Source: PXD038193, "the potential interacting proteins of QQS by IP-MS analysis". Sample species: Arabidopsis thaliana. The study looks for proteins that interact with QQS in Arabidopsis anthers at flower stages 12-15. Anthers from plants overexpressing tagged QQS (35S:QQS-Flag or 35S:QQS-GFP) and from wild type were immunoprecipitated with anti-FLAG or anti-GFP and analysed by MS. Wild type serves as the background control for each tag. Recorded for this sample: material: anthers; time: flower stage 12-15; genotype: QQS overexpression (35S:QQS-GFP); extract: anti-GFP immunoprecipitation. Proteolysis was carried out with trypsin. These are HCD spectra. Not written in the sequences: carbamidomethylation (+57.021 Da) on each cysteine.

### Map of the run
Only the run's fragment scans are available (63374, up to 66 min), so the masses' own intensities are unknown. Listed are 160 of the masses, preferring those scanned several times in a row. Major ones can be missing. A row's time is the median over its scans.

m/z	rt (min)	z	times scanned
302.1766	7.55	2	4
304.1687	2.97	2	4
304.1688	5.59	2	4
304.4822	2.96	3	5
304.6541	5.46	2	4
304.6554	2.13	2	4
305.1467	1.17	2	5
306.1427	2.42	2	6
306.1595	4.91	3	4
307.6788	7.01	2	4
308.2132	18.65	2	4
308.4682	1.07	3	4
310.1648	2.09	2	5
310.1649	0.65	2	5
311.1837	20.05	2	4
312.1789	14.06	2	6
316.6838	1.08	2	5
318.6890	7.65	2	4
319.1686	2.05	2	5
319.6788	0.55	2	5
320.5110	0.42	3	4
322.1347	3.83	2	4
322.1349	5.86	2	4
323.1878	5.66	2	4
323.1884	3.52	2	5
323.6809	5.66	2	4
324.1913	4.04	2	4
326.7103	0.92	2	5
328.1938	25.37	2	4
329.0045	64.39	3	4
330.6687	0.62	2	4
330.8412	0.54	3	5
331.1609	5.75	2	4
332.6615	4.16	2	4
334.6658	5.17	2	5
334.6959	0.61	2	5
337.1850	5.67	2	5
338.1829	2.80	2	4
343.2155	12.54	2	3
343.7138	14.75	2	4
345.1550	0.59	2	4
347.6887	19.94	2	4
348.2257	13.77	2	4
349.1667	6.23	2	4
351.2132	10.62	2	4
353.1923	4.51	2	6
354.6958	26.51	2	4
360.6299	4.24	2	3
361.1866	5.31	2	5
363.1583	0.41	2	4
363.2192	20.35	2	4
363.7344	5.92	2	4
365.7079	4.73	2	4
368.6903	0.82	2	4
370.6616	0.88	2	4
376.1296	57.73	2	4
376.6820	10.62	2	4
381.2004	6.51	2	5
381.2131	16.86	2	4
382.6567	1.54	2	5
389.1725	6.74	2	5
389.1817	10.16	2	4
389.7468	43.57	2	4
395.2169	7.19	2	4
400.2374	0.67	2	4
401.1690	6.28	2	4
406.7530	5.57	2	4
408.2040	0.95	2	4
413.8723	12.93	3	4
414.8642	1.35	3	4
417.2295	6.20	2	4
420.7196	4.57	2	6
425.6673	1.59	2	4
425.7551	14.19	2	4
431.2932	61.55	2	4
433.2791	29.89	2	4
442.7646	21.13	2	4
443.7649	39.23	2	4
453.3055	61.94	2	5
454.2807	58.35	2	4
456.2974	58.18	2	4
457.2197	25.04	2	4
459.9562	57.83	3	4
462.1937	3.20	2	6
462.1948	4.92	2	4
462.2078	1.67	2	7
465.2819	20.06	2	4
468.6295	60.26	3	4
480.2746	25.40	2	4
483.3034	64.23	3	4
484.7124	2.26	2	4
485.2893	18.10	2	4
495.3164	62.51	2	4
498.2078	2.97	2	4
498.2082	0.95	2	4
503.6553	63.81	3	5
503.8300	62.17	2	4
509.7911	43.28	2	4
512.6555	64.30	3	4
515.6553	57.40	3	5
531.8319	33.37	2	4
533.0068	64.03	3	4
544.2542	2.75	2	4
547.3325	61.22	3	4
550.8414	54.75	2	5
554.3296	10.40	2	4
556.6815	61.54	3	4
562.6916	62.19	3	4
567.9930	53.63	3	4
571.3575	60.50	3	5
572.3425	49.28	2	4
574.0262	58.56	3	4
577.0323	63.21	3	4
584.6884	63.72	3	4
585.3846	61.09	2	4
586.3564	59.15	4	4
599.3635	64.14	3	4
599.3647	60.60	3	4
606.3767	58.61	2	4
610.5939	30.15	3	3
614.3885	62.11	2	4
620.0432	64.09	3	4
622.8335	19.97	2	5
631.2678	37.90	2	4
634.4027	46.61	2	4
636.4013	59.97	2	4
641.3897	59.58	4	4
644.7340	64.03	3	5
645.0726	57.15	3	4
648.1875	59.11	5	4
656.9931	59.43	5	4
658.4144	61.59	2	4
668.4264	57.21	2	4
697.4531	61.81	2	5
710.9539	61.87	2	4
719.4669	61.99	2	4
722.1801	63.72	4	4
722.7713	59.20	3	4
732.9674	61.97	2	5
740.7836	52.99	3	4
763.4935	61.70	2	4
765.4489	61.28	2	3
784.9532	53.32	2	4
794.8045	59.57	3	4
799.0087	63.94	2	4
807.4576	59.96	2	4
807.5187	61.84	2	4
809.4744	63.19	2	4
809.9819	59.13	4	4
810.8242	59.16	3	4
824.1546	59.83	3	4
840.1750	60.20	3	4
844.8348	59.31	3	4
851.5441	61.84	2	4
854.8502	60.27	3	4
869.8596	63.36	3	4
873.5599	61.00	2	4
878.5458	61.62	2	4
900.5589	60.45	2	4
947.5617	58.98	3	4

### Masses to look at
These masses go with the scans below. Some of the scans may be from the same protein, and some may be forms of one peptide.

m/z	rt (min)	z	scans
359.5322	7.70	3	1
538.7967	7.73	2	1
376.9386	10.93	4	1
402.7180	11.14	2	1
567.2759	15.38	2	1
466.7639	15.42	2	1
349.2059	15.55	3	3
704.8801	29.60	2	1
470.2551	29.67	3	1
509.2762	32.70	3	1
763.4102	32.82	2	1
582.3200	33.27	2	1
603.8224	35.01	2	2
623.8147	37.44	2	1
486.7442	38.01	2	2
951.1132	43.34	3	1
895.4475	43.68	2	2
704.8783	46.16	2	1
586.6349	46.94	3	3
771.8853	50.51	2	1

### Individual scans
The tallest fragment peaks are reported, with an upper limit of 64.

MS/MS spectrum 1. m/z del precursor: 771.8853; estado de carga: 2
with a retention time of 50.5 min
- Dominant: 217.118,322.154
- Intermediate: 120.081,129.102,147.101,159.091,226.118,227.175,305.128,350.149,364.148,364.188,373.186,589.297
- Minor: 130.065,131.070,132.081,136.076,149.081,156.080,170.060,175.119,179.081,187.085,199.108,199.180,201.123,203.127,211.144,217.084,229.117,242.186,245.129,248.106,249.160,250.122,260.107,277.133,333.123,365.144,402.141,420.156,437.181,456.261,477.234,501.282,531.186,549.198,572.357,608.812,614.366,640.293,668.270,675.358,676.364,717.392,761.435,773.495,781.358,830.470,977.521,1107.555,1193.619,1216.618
Annotated peaks: immonium F 120.081, immonium Y 136.076, immonium W 159.091, y(2)-H2O 199.108, y(2) 217.118, int. PQ 226.118, int. LK 242.186, int. FP 245.129, a(2) 322.154, b(2) 350.149, int. SEF 364.148, y(3) 364.188, int. PQF 373.186, b(3) 437.181, int. SEFL 477.234, int. KPQF 501.282, y(5) 589.297, y(6) 717.392, y(7) 830.470, y(10) 1193.619
Possible identities:
1. WYSEFLKPQFPT [confident]

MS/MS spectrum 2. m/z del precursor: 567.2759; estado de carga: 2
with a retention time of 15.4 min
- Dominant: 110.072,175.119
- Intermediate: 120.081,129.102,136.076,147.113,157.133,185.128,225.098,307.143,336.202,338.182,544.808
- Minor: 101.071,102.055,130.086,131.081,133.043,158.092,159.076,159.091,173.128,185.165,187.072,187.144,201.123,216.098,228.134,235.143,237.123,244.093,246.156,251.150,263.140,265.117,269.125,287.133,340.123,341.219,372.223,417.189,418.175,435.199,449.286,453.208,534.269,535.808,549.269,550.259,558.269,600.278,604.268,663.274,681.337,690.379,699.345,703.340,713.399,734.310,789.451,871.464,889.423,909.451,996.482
Annotated peaks: immonium Q 101.071, immonium H 110.072, immonium F 120.081, y(1)-H2O 129.102, y(1)-NH3 130.086, immonium C(cam) 133.043, y(1) 147.113, b(2) 225.098, y(2) 307.143, b(3) 340.123, y(3)-H2O 417.189, y(3)-NH3 418.175, y(3) 435.199, b(4) 453.208, y(4) 534.269, precursor-H2O 2+ 558.269, b(5) 600.278, y(5) 681.337, b(6) 699.345, y(7) 909.451, y(8) 996.482
Possible identities:
1. HSDLFVQCK [confident]

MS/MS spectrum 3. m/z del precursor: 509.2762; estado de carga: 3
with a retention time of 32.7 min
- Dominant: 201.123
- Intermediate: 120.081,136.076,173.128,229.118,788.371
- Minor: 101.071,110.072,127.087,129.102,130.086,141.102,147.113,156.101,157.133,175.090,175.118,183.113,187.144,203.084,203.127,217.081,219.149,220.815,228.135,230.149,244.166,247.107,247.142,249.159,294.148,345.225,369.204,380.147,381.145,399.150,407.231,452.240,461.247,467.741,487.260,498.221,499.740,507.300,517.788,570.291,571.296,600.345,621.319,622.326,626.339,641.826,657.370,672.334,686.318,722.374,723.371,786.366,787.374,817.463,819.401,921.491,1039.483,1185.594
Annotated peaks: immonium H 110.072, immonium Y 136.076, y(1) 175.118, b(3) 228.135, y(7) 2+ 369.204, y(9)-H2O 2+ 452.240, y(9) 2+ 461.247, y(5) 487.260, y(10) 2+ 517.788, y(6) 600.345, y(9) 921.491
Possible identities:
1. GGIYTLPSHLSPGAR [confident]

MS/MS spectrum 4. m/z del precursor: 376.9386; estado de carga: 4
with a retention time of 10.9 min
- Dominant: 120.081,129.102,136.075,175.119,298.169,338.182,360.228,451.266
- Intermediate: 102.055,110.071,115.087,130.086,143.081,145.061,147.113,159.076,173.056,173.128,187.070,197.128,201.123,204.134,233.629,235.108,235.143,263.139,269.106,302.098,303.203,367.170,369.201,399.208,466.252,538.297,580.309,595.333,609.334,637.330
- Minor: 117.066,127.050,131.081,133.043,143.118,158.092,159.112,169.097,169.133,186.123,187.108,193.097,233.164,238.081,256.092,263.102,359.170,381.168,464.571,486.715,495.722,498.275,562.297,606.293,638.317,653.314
Annotated peaks: immonium E 102.055, immonium H 110.071, y(1)-NH3 158.092, y(1) 175.119, b(2) 269.106, y(5) 2+ 298.169, y(3) 399.208, y(4) 498.275, y(5) 595.333
Possible identities:
1. MHPAESVASPVSHR [probable]

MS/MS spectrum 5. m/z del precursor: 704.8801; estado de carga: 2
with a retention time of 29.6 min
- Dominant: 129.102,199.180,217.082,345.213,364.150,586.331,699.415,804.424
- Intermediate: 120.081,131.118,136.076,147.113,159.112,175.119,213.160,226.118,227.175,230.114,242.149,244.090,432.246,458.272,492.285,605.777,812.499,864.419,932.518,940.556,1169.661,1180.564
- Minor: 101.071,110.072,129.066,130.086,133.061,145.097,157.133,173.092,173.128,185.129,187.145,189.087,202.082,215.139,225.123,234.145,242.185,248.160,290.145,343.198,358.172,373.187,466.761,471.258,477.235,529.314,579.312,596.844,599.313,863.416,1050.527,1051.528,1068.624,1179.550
Annotated peaks: immonium Q 101.071, immonium F 120.081, y(1)-H2O 129.102, y(1)-NH3 130.086, y(1) 147.113, a(2) 189.087, b(2) 217.082, y(2) 234.145, b(3) 364.150, int. PQF 373.187, y(4) 432.246, y(8) 2+ 466.761, b(4) 477.235, y(5) 579.312, y(10) 2+ 596.844, y(7) 804.424, y(8) 932.518
Possible identities:
1. SEFLKPQFPTSK [confident]

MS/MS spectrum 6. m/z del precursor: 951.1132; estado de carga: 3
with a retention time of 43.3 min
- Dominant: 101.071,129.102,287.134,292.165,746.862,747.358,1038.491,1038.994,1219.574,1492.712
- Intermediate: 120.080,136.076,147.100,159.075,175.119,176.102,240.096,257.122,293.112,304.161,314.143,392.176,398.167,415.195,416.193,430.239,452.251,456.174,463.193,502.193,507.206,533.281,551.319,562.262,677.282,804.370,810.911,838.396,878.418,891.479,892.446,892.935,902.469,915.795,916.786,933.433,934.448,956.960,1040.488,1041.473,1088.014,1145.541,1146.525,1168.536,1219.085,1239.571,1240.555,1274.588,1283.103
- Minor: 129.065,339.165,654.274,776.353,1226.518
Annotated peaks: immonium Q 101.071, immonium F 120.080, immonium Y 136.076, b(2) 159.075, y(1) 175.119, int. QQ 257.122, b(3) 287.134, int. YK 292.165, int. YE 293.112, int. GQQ 314.143, b(4)-NH3 398.167, b(4) 415.195, int. YEY 456.174, int. DVYE 507.206, y(4) 533.281, b(5) 562.262, b(6) 677.282, y(14) 2+ 746.862, y(14) 2+ M+1 747.358, b(7) 776.353, y(15) 2+ 810.911, y(16) 2+ 892.446, y(17) 2+ 956.960, y(18) 2+ 1038.491, y(18) 2+ M+1 1038.994, y(9) 1040.488, y(19) 2+ 1088.014, y(20) 2+ 1145.541, y(10) 1168.536, y(21) 2+ 1219.085, y(11) 1239.571, y(22)-NH3 2+ 1274.588, y(22) 2+ 1283.103, y(14) 1492.712
Possible identities:
1. TGQQFDVYEYKPGVAQGGTYEWTAR [confident]

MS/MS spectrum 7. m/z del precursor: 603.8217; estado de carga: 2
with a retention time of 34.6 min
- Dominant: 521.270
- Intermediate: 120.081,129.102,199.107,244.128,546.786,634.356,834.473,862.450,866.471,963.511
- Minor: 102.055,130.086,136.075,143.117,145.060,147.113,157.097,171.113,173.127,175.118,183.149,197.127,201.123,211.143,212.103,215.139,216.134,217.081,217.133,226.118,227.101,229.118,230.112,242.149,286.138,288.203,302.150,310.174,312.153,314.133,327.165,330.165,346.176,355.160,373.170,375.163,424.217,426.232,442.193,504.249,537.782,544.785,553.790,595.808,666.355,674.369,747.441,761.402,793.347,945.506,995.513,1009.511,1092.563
Annotated peaks: immonium E 102.055, y(1)-H2O 129.102, y(1)-NH3 130.086, immonium Y 136.075, b(2) 145.060, y(1) 147.113, int. GV 157.097, int. SI-CO 173.127, int. SI 201.123, int. PN 212.103, a(3) 216.134, int. ES 217.081, b(3)-H2O 226.118, int. VE 229.118, b(3) 244.128, int. GVE 286.138, y(2) 310.174, int. ESI-H2O 312.153, int. ESI 330.165, b(4)-H2O 355.160, b(4) 373.170, int. PNY 375.163, y(3) 424.217, b(5)-H2O 442.193, y(4)-NH3 504.249, y(4) 521.270, y(5) 634.356, y(6) 747.441, y(7) 834.473, y(8)-H2O 945.506, y(8) 963.511
Possible identities:
1. SGVESILPNYK [confident]
Looks chimeric with: IPESLTNIYR, 2+, precursor 603.33. Ions: y(1) 175.118, b(2) 211.143, y(5) 666.355, y(7) 866.471, y(8) 995.513, y(9) 1092.563

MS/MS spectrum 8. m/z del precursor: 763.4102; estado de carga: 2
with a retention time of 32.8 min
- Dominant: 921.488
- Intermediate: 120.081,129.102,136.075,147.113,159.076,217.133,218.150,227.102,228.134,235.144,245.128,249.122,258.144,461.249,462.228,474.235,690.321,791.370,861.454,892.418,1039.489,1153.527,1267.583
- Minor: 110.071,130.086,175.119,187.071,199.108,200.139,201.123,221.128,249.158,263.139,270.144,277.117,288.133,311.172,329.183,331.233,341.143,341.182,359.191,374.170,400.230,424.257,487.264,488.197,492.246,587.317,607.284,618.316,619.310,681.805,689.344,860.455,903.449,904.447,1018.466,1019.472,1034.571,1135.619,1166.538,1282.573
The same neutral mass as scan 3, in a different charge state and at about the same time. Recurring here: scan 3's b(3), y(1), y(5), y(9) and y(9) 2+.
Annotated peaks: immonium H 110.071, immonium Y 136.075, y(1) 175.119, a(3) 200.139, b(3) 228.134, y(4) 400.230, y(9) 2+ 461.249, b(5)-H2O 474.235, y(5) 487.264, b(5) 492.246, b(6)-H2O 587.317, y(9) 921.488, y(10) 1034.571, y(11) 1135.619
Possible identities:
1. GGIYTLPSHLSPGAR [confident]
Looks chimeric with: FPENFTGCQDLAK, 2+, precursor 763.85. Ions: y(1) 147.113, y(2) 218.150, b(2) 245.128, y(3) 331.233, b(3) 374.170, y(7) 791.370, y(8) 892.418, y(9) 1039.489, y(10) 1153.527, y(11) 1282.573

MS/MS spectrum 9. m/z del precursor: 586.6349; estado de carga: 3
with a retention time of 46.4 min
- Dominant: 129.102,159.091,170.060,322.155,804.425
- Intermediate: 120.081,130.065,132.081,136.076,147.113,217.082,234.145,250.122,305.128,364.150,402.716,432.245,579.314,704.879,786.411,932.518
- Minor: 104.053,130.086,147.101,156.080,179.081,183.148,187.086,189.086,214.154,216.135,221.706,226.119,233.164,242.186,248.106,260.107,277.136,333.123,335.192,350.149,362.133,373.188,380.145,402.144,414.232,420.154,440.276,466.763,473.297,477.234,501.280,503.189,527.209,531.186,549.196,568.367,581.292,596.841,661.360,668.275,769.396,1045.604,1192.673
Compared with scan 1, this peptide measures about 215.13 Da heavier. Shared peaks include scan 1's b(2). Shifted by that mass: scan 1's y(2) to 432.245 (y(4) here), y(3) to 579.314 (y(5) here), y(5) to 804.425 (y(7) here), y(6) to 932.518 (y(8) here), y(7) to 1045.604 (y(9) here).
Annotated peaks: immonium F 120.081, y(1)-H2O 129.102, y(1)-NH3 130.086, immonium Y 136.076, y(1) 147.113, immonium W 159.091, int. TS 189.086, y(2)-H2O 216.135, int. SE 217.082, int. PQ 226.119, y(2) 234.145, int. LK 242.186, a(2) 322.155, y(3) 335.192, b(2) 350.149, int. YSE-H2O 362.133, int. SEF 364.150, int. PQF 373.188, int. YSE 380.145, y(7) 2+ 402.716, y(4)-H2O 414.232, y(4) 432.245, y(8) 2+ 466.763, int. SEFL 477.234, int. KPQF 501.280, y(5) 579.314, b(9)-H2O 2+ 581.292, y(10) 2+ 596.841, y(11) 2+ 661.360, y(12) 2+ 704.879, y(13) 2+ 786.411, y(7) 804.425, y(8) 932.518, y(9) 1045.604, y(10) 1192.673
Possible identities:
1. WYSEFLKPQFPTSK [confident]

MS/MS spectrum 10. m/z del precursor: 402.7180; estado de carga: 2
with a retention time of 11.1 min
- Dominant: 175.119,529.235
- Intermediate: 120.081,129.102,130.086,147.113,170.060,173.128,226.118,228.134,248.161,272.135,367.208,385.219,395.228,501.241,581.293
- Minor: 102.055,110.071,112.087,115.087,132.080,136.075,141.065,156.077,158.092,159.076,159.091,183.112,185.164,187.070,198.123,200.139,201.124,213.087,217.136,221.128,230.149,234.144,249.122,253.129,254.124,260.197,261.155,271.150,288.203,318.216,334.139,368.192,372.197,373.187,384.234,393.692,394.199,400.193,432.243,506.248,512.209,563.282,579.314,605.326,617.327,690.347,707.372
Against scan 5, this peptide measures about 604.32 Da lighter. The peaks in common include scan 5's y(1), y(2), y(4) and y(5).
Annotated peaks: immonium F 120.081, y(1)-H2O 129.102, y(1)-NH3 130.086, y(1) 147.113, a(2) 198.123, b(2) 226.118, y(2) 234.144, b(3) 373.187, precursor-NH3 2+ 394.199, y(4) 432.243, y(5) 579.314, y(6)-NH3 690.347, y(6) 707.372
Possible identities:
1. PQFPTSK [confident]

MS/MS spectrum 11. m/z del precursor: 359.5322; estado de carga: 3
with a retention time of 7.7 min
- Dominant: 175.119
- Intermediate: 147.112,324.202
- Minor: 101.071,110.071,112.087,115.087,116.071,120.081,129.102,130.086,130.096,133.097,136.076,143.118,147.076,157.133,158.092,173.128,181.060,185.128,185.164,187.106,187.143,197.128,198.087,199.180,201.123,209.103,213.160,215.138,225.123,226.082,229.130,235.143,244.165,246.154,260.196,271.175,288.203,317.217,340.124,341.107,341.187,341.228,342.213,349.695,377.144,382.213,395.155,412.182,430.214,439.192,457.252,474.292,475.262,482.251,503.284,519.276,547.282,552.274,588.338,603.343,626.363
Annotated peaks: immonium H 110.071, y(1)-H2O 129.102, y(1)-NH3 130.086, y(1) 147.112, a(2) 157.133, b(2) 185.128, y(7) 2+ 382.213, y(9) 2+ 482.251, y(6) 626.363
Possible identities:
1. IAEHALTGHK [confident]

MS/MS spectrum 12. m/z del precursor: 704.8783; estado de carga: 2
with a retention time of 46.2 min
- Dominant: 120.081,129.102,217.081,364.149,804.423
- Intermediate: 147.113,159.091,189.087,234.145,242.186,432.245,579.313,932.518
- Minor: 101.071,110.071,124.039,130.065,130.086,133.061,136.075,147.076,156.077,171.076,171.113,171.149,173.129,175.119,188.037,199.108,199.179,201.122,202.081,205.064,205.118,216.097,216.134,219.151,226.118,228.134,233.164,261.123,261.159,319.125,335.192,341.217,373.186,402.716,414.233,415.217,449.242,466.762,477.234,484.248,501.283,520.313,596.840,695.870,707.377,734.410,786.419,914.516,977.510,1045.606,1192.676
Same precursor as scan 5, but 17 min later. Shared peaks include scan 5's y(1), y(2), y(4), y(5), y(7), y(8), y(8) 2+ and y(10) 2+.
Annotated peaks: immonium Q 101.071, immonium F 120.081, y(1)-H2O 129.102, y(1)-NH3 130.086, y(1) 147.113, int. PT-CO 171.113, a(2) 189.087, int. PT 199.108, y(2)-H2O 216.134, b(2) 217.081, int. PQ 226.118, int. FL-CO 233.164, y(2) 234.145, int. LK 242.186, int. FL 261.159, y(3) 335.192, b(3) 364.149, int. PQF 373.186, y(7) 2+ 402.716, y(4)-H2O 414.233, y(4)-NH3 415.217, y(4) 432.245, a(4) 449.242, y(8) 2+ 466.762, b(4) 477.234, int. KPQF 501.283, y(5) 579.313, y(10) 2+ 596.840, precursor-H2O 2+ 695.870, y(6) 707.377, y(7)-H2O 786.419, y(7) 804.423, y(8)-H2O 914.516, y(8) 932.518, b(8) 977.510, y(9) 1045.606, y(10) 1192.676
Possible identities:
1. SEFLKPQFPTSK [confident]

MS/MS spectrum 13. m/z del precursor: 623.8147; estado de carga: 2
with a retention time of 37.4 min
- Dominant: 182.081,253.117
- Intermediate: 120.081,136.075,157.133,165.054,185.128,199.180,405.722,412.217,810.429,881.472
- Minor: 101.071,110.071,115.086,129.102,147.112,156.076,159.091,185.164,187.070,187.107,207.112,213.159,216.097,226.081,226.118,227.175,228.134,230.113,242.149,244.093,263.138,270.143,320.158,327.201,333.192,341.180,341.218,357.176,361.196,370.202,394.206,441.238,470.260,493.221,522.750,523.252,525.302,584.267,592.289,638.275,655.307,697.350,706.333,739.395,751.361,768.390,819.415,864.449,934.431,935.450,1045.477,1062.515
Annotated peaks: immonium Q 101.071, y(1)-H2O 129.102, y(1) 147.112, a(2) 157.133, immonium W 159.091, b(2) 185.128, y(2) 333.192, y(3) 493.221, y(8)-H2O 2+ 522.750, y(8)-H2O 2+ M+1 523.252, y(4) 592.289, y(5) 706.333, y(6) 819.415, y(8)-NH3 1045.477
Possible identities:
1. ALQDLNVCWK [confident]

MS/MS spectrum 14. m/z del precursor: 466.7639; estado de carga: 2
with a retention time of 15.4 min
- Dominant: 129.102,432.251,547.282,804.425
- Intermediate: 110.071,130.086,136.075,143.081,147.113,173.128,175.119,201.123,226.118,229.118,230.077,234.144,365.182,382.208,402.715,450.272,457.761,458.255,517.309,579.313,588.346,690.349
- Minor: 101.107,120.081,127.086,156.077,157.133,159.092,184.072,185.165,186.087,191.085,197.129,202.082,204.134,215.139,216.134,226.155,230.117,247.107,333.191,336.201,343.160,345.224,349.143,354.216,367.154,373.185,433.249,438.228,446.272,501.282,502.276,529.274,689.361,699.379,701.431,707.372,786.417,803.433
Against scan 10, this peptide measures about 128.09 Da heavier. Recurring here: that scan's y(1), y(2), y(5) and y(6). Shifted by that mass: scan 10's b(2) to 354.216 (b(3) here), b(3) to 501.282 (b(4) here).
Annotated peaks: a(1) 101.107, immonium F 120.081, y(1)-H2O 129.102, y(1)-NH3 130.086, y(1) 147.113, y(2)-H2O 216.134, b(2) 226.155, y(2) 234.144, b(3)-H2O 336.201, b(3) 354.216, int. PQF 373.185, y(7) 2+ 402.715, precursor-H2O 2+ 457.761, precursor-NH3 2+ 458.255, b(4) 501.282, y(5) 579.313, y(6)-H2O 689.361, y(6)-NH3 690.349, b(6) 699.379, y(6) 707.372, b(7) 786.417, y(7) 804.425
Possible identities:
1. KPQFPTSK [confident]

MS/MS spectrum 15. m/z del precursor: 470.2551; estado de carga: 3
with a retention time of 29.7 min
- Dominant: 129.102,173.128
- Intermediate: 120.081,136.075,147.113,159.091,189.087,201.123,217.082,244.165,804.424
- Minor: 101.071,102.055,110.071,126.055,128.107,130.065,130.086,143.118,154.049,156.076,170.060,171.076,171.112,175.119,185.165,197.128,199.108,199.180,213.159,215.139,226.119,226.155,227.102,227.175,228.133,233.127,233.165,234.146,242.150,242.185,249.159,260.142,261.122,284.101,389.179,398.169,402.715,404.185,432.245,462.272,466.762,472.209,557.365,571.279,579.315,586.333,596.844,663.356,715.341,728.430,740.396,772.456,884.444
Same neutral mass as scan 12, at another charge, but 16 min earlier. The peaks in common include scan 12's y(1), y(2), y(4), y(5), y(7), y(7) 2+, y(8) 2+ and y(10) 2+.
Annotated peaks: immonium Q 101.071, immonium E 102.055, immonium F 120.081, y(1)-H2O 129.102, y(1)-NH3 130.086, y(1) 147.113, a(2) 189.087, b(2) 217.082, y(2) 234.146, y(7) 2+ 402.715, y(4) 432.245, y(8) 2+ 466.762, y(5) 579.315, y(10) 2+ 596.844, y(7) 804.424
Possible identities:
1. SEFLKPQFPTSK [confident]

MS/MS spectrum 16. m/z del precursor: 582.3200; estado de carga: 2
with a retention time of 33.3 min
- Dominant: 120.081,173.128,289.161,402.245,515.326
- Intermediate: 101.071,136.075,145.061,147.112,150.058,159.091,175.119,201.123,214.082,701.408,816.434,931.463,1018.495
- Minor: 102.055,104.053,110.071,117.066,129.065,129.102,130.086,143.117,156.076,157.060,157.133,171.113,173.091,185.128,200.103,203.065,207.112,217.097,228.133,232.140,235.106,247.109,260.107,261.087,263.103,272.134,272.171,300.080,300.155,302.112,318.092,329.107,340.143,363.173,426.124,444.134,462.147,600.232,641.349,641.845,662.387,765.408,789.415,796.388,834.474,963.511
Annotated peaks: immonium E 102.055, immonium F 120.081, y(1)-H2O 129.102, y(1)-NH3 130.086, y(1) 147.112, a(2) 173.128, b(2) 201.123, y(6) 662.387, y(8) 834.474, y(9) 963.511
Possible identities:
1. SLEATFPGTIK [confident]
Looks chimeric with: GSSDDWLIGGR, 2+, precursor 581.78. Ions: b(2) 145.061, y(1) 175.119, y(2) 232.140, y(3) 289.161, y(4) 402.245, b(5) 462.147, y(5) 515.326, y(6) 701.408, y(7) 816.434, y(8) 931.463, y(9) 1018.495

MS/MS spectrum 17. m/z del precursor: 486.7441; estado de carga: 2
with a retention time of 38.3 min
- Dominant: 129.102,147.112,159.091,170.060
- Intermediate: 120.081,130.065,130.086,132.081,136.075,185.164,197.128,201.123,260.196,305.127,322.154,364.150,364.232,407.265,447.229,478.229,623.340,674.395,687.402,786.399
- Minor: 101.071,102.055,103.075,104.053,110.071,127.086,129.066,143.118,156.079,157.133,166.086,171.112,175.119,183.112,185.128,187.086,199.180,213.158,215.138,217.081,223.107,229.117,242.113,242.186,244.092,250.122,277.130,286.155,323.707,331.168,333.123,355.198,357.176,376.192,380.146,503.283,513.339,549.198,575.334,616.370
Against scan 9, the neutral mass is about 785.41 Da lighter. Shared peaks include that scan's y(1). Shifted by that mass: scan 9's y(9) to 260.196 (y(2) here), y(10) to 407.265 (y(3) here).
Annotated peaks: immonium E 102.055, immonium F 120.081, y(1)-H2O 129.102, y(1)-NH3 130.086, immonium Y 136.075, y(1) 147.112, immonium W 159.091, y(2)-H2O 242.186, y(2) 260.196, a(2) 322.154, int. SEF 364.150, int. YSE 380.146, y(3) 407.265, precursor-NH3 2+ 478.229, y(5) 623.340, y(6) 786.399
Possible identities:
1. WYSEFLK [confident]

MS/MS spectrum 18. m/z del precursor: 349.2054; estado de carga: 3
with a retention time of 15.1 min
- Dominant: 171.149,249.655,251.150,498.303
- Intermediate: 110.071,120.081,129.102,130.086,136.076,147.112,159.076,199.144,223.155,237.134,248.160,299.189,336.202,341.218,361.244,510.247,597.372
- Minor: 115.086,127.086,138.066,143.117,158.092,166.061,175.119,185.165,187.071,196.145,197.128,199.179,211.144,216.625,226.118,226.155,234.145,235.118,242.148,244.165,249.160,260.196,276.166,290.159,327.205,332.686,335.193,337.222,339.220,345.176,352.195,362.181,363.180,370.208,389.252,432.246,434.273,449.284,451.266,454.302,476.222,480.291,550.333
Relative to scan 10, the neutral mass is about 241.17 Da heavier. Recurring here: that scan's y(1), y(2) and y(4).
Annotated peaks: immonium F 120.081, y(1)-H2O 129.102, y(1)-NH3 130.086, y(1) 147.112, y(4) 2+ 216.625, y(2) 234.145, y(5) 2+ 290.159, y(3) 335.193, y(4) 432.246, b(4)-H2O 449.284
Possible identities:
1. LKPQFPTSK [likely]

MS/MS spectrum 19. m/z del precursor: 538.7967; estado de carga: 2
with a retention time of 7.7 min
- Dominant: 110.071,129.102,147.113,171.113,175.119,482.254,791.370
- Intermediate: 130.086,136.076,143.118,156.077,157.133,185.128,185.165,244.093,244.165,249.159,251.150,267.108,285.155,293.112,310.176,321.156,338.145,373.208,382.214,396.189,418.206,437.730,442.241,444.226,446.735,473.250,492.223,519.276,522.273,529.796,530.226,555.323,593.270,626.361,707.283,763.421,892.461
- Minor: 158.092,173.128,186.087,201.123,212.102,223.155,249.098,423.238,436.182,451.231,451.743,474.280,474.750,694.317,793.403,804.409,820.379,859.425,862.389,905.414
The same neutral mass as scan 11, in a different charge state and at about the same time. Shared peaks include that scan's b(2), y(1), y(6), y(7) 2+ and y(9) 2+.
Annotated peaks: immonium H 110.071, y(1)-H2O 129.102, y(1)-NH3 130.086, y(1) 147.113, a(2) 157.133, b(2) 185.128, int. EH-H2O 249.098, int. EH 267.108, int. AEH 338.145, y(7)-H2O 2+ 373.208, y(7) 2+ 382.214, a(4) 423.238, y(8)-H2O 2+ 437.730, y(4) 442.241, y(8) 2+ 446.735, b(4) 451.231, y(9)-H2O 2+ 473.250, y(9) 2+ 482.254, precursor-H2O 2+ 529.796, y(5) 555.323, y(6) 626.361, y(7) 763.421, y(8) 892.461
Possible identities:
1. IAEHALTGHK [confident]

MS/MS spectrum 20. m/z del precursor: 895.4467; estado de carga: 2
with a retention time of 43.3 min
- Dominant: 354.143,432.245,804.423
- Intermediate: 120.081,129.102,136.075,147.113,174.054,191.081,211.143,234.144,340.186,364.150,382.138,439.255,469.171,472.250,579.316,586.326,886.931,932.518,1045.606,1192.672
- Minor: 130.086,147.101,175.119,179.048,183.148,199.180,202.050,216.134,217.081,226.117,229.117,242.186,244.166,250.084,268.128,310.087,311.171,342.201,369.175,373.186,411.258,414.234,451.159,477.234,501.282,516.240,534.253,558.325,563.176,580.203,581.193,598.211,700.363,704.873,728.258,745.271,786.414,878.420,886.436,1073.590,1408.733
Compared with scan 9, this peptide measures about 32.00 Da heavier. The peaks in common include scan 9's y(4), y(5), y(7), y(8), y(9), y(10), y(12) 2+ and y(13) 2+. Moved by the same mass: scan 9's b(2) to 382.138.
Annotated peaks: immonium F 120.081, y(1)-H2O 129.102, y(1)-NH3 130.086, immonium Y 136.075, y(1) 147.113, a(1) 191.081, y(2)-H2O 216.134, int. SE 217.081, int. PQ 226.117, y(2) 234.144, int. LK 242.186, a(2) 354.143, int. SEF 364.150, int. PQF 373.186, b(2) 382.138, y(4)-H2O 414.234, y(4) 432.245, b(3)-H2O 451.159, b(3) 469.171, int. SEFL 477.234, int. KPQF 501.282, y(5) 579.316, b(4)-H2O 580.203, b(4) 598.211, y(12) 2+ 704.873, b(5) 745.271, y(13) 2+ 786.414, y(7) 804.423, precursor-H2O 2+ 886.436, precursor-NH3 2+ 886.931, y(8) 932.518, y(9) 1045.606, y(10) 1192.672, y(12) 1408.733
Possible identities:
1. W(+31.99)YSEFLKPQFPTSK [probable]

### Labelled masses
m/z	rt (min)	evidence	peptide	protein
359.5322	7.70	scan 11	IAEHALTGHK	KIN10
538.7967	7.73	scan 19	IAEHALTGHK	KIN10
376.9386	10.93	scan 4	MHPAESVASPVSHR	KIN10
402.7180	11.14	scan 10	PQFPTSK	BGLU18
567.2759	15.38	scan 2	HSDLFVQCK	S-protein homolog (A0A5S9W8J6)
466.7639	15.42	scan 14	KPQFPTSK	BGLU18
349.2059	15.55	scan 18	LKPQFPTSK (uncertain)	BGLU18, if the peptide is right
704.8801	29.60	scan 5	SEFLKPQFPTSK	BGLU18
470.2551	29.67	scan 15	SEFLKPQFPTSK	BGLU18
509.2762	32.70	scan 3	GGIYTLPSHLSPGAR	KIN10
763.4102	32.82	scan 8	GGIYTLPSHLSPGAR	KIN10
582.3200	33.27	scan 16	SLEATFPGTIK	AP5M
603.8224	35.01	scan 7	SGVESILPNYK	KIN10
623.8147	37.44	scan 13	ALQDLNVCWK	KIN10
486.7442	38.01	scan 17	WYSEFLK	BGLU18
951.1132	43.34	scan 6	TGQQFDVYEYKPGVAQGGTYEWTAR	S-protein homolog (A0A5S9W8J6)
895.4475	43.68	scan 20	W(+31.99)YSEFLKPQFPTSK	BGLU18
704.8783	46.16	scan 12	SEFLKPQFPTSK	BGLU18
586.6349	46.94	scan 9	WYSEFLKPQFPTSK	BGLU18
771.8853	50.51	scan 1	WYSEFLKPQFPT	BGLU18

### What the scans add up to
- Scans 1, 5, 9, 10, 12, 14, 15, 17 and 20: 6 peptides of Beta-D-glucopyranosyl abscisate beta-glucosidase (BGLU18, Q9SE50). These scans cover residues 510-523 of its 528 residues. Scan 18 may belong here too.
- Scans 2 and 6: 2 peptides of S-protein homolog (At1g28305, A0A5S9W8J6). These scans cover residues 38-46 and 89-113 of its 137 residues.
- Scans 3, 4, 7, 8, 11, 13 and 19: 5 peptides of SNF1-related protein kinase catalytic subunit alpha KIN10 (KIN10, Q38997). These scans cover residues 10-20, 35-44, 231-245, 356-369 and 411-420 of its 512 residues.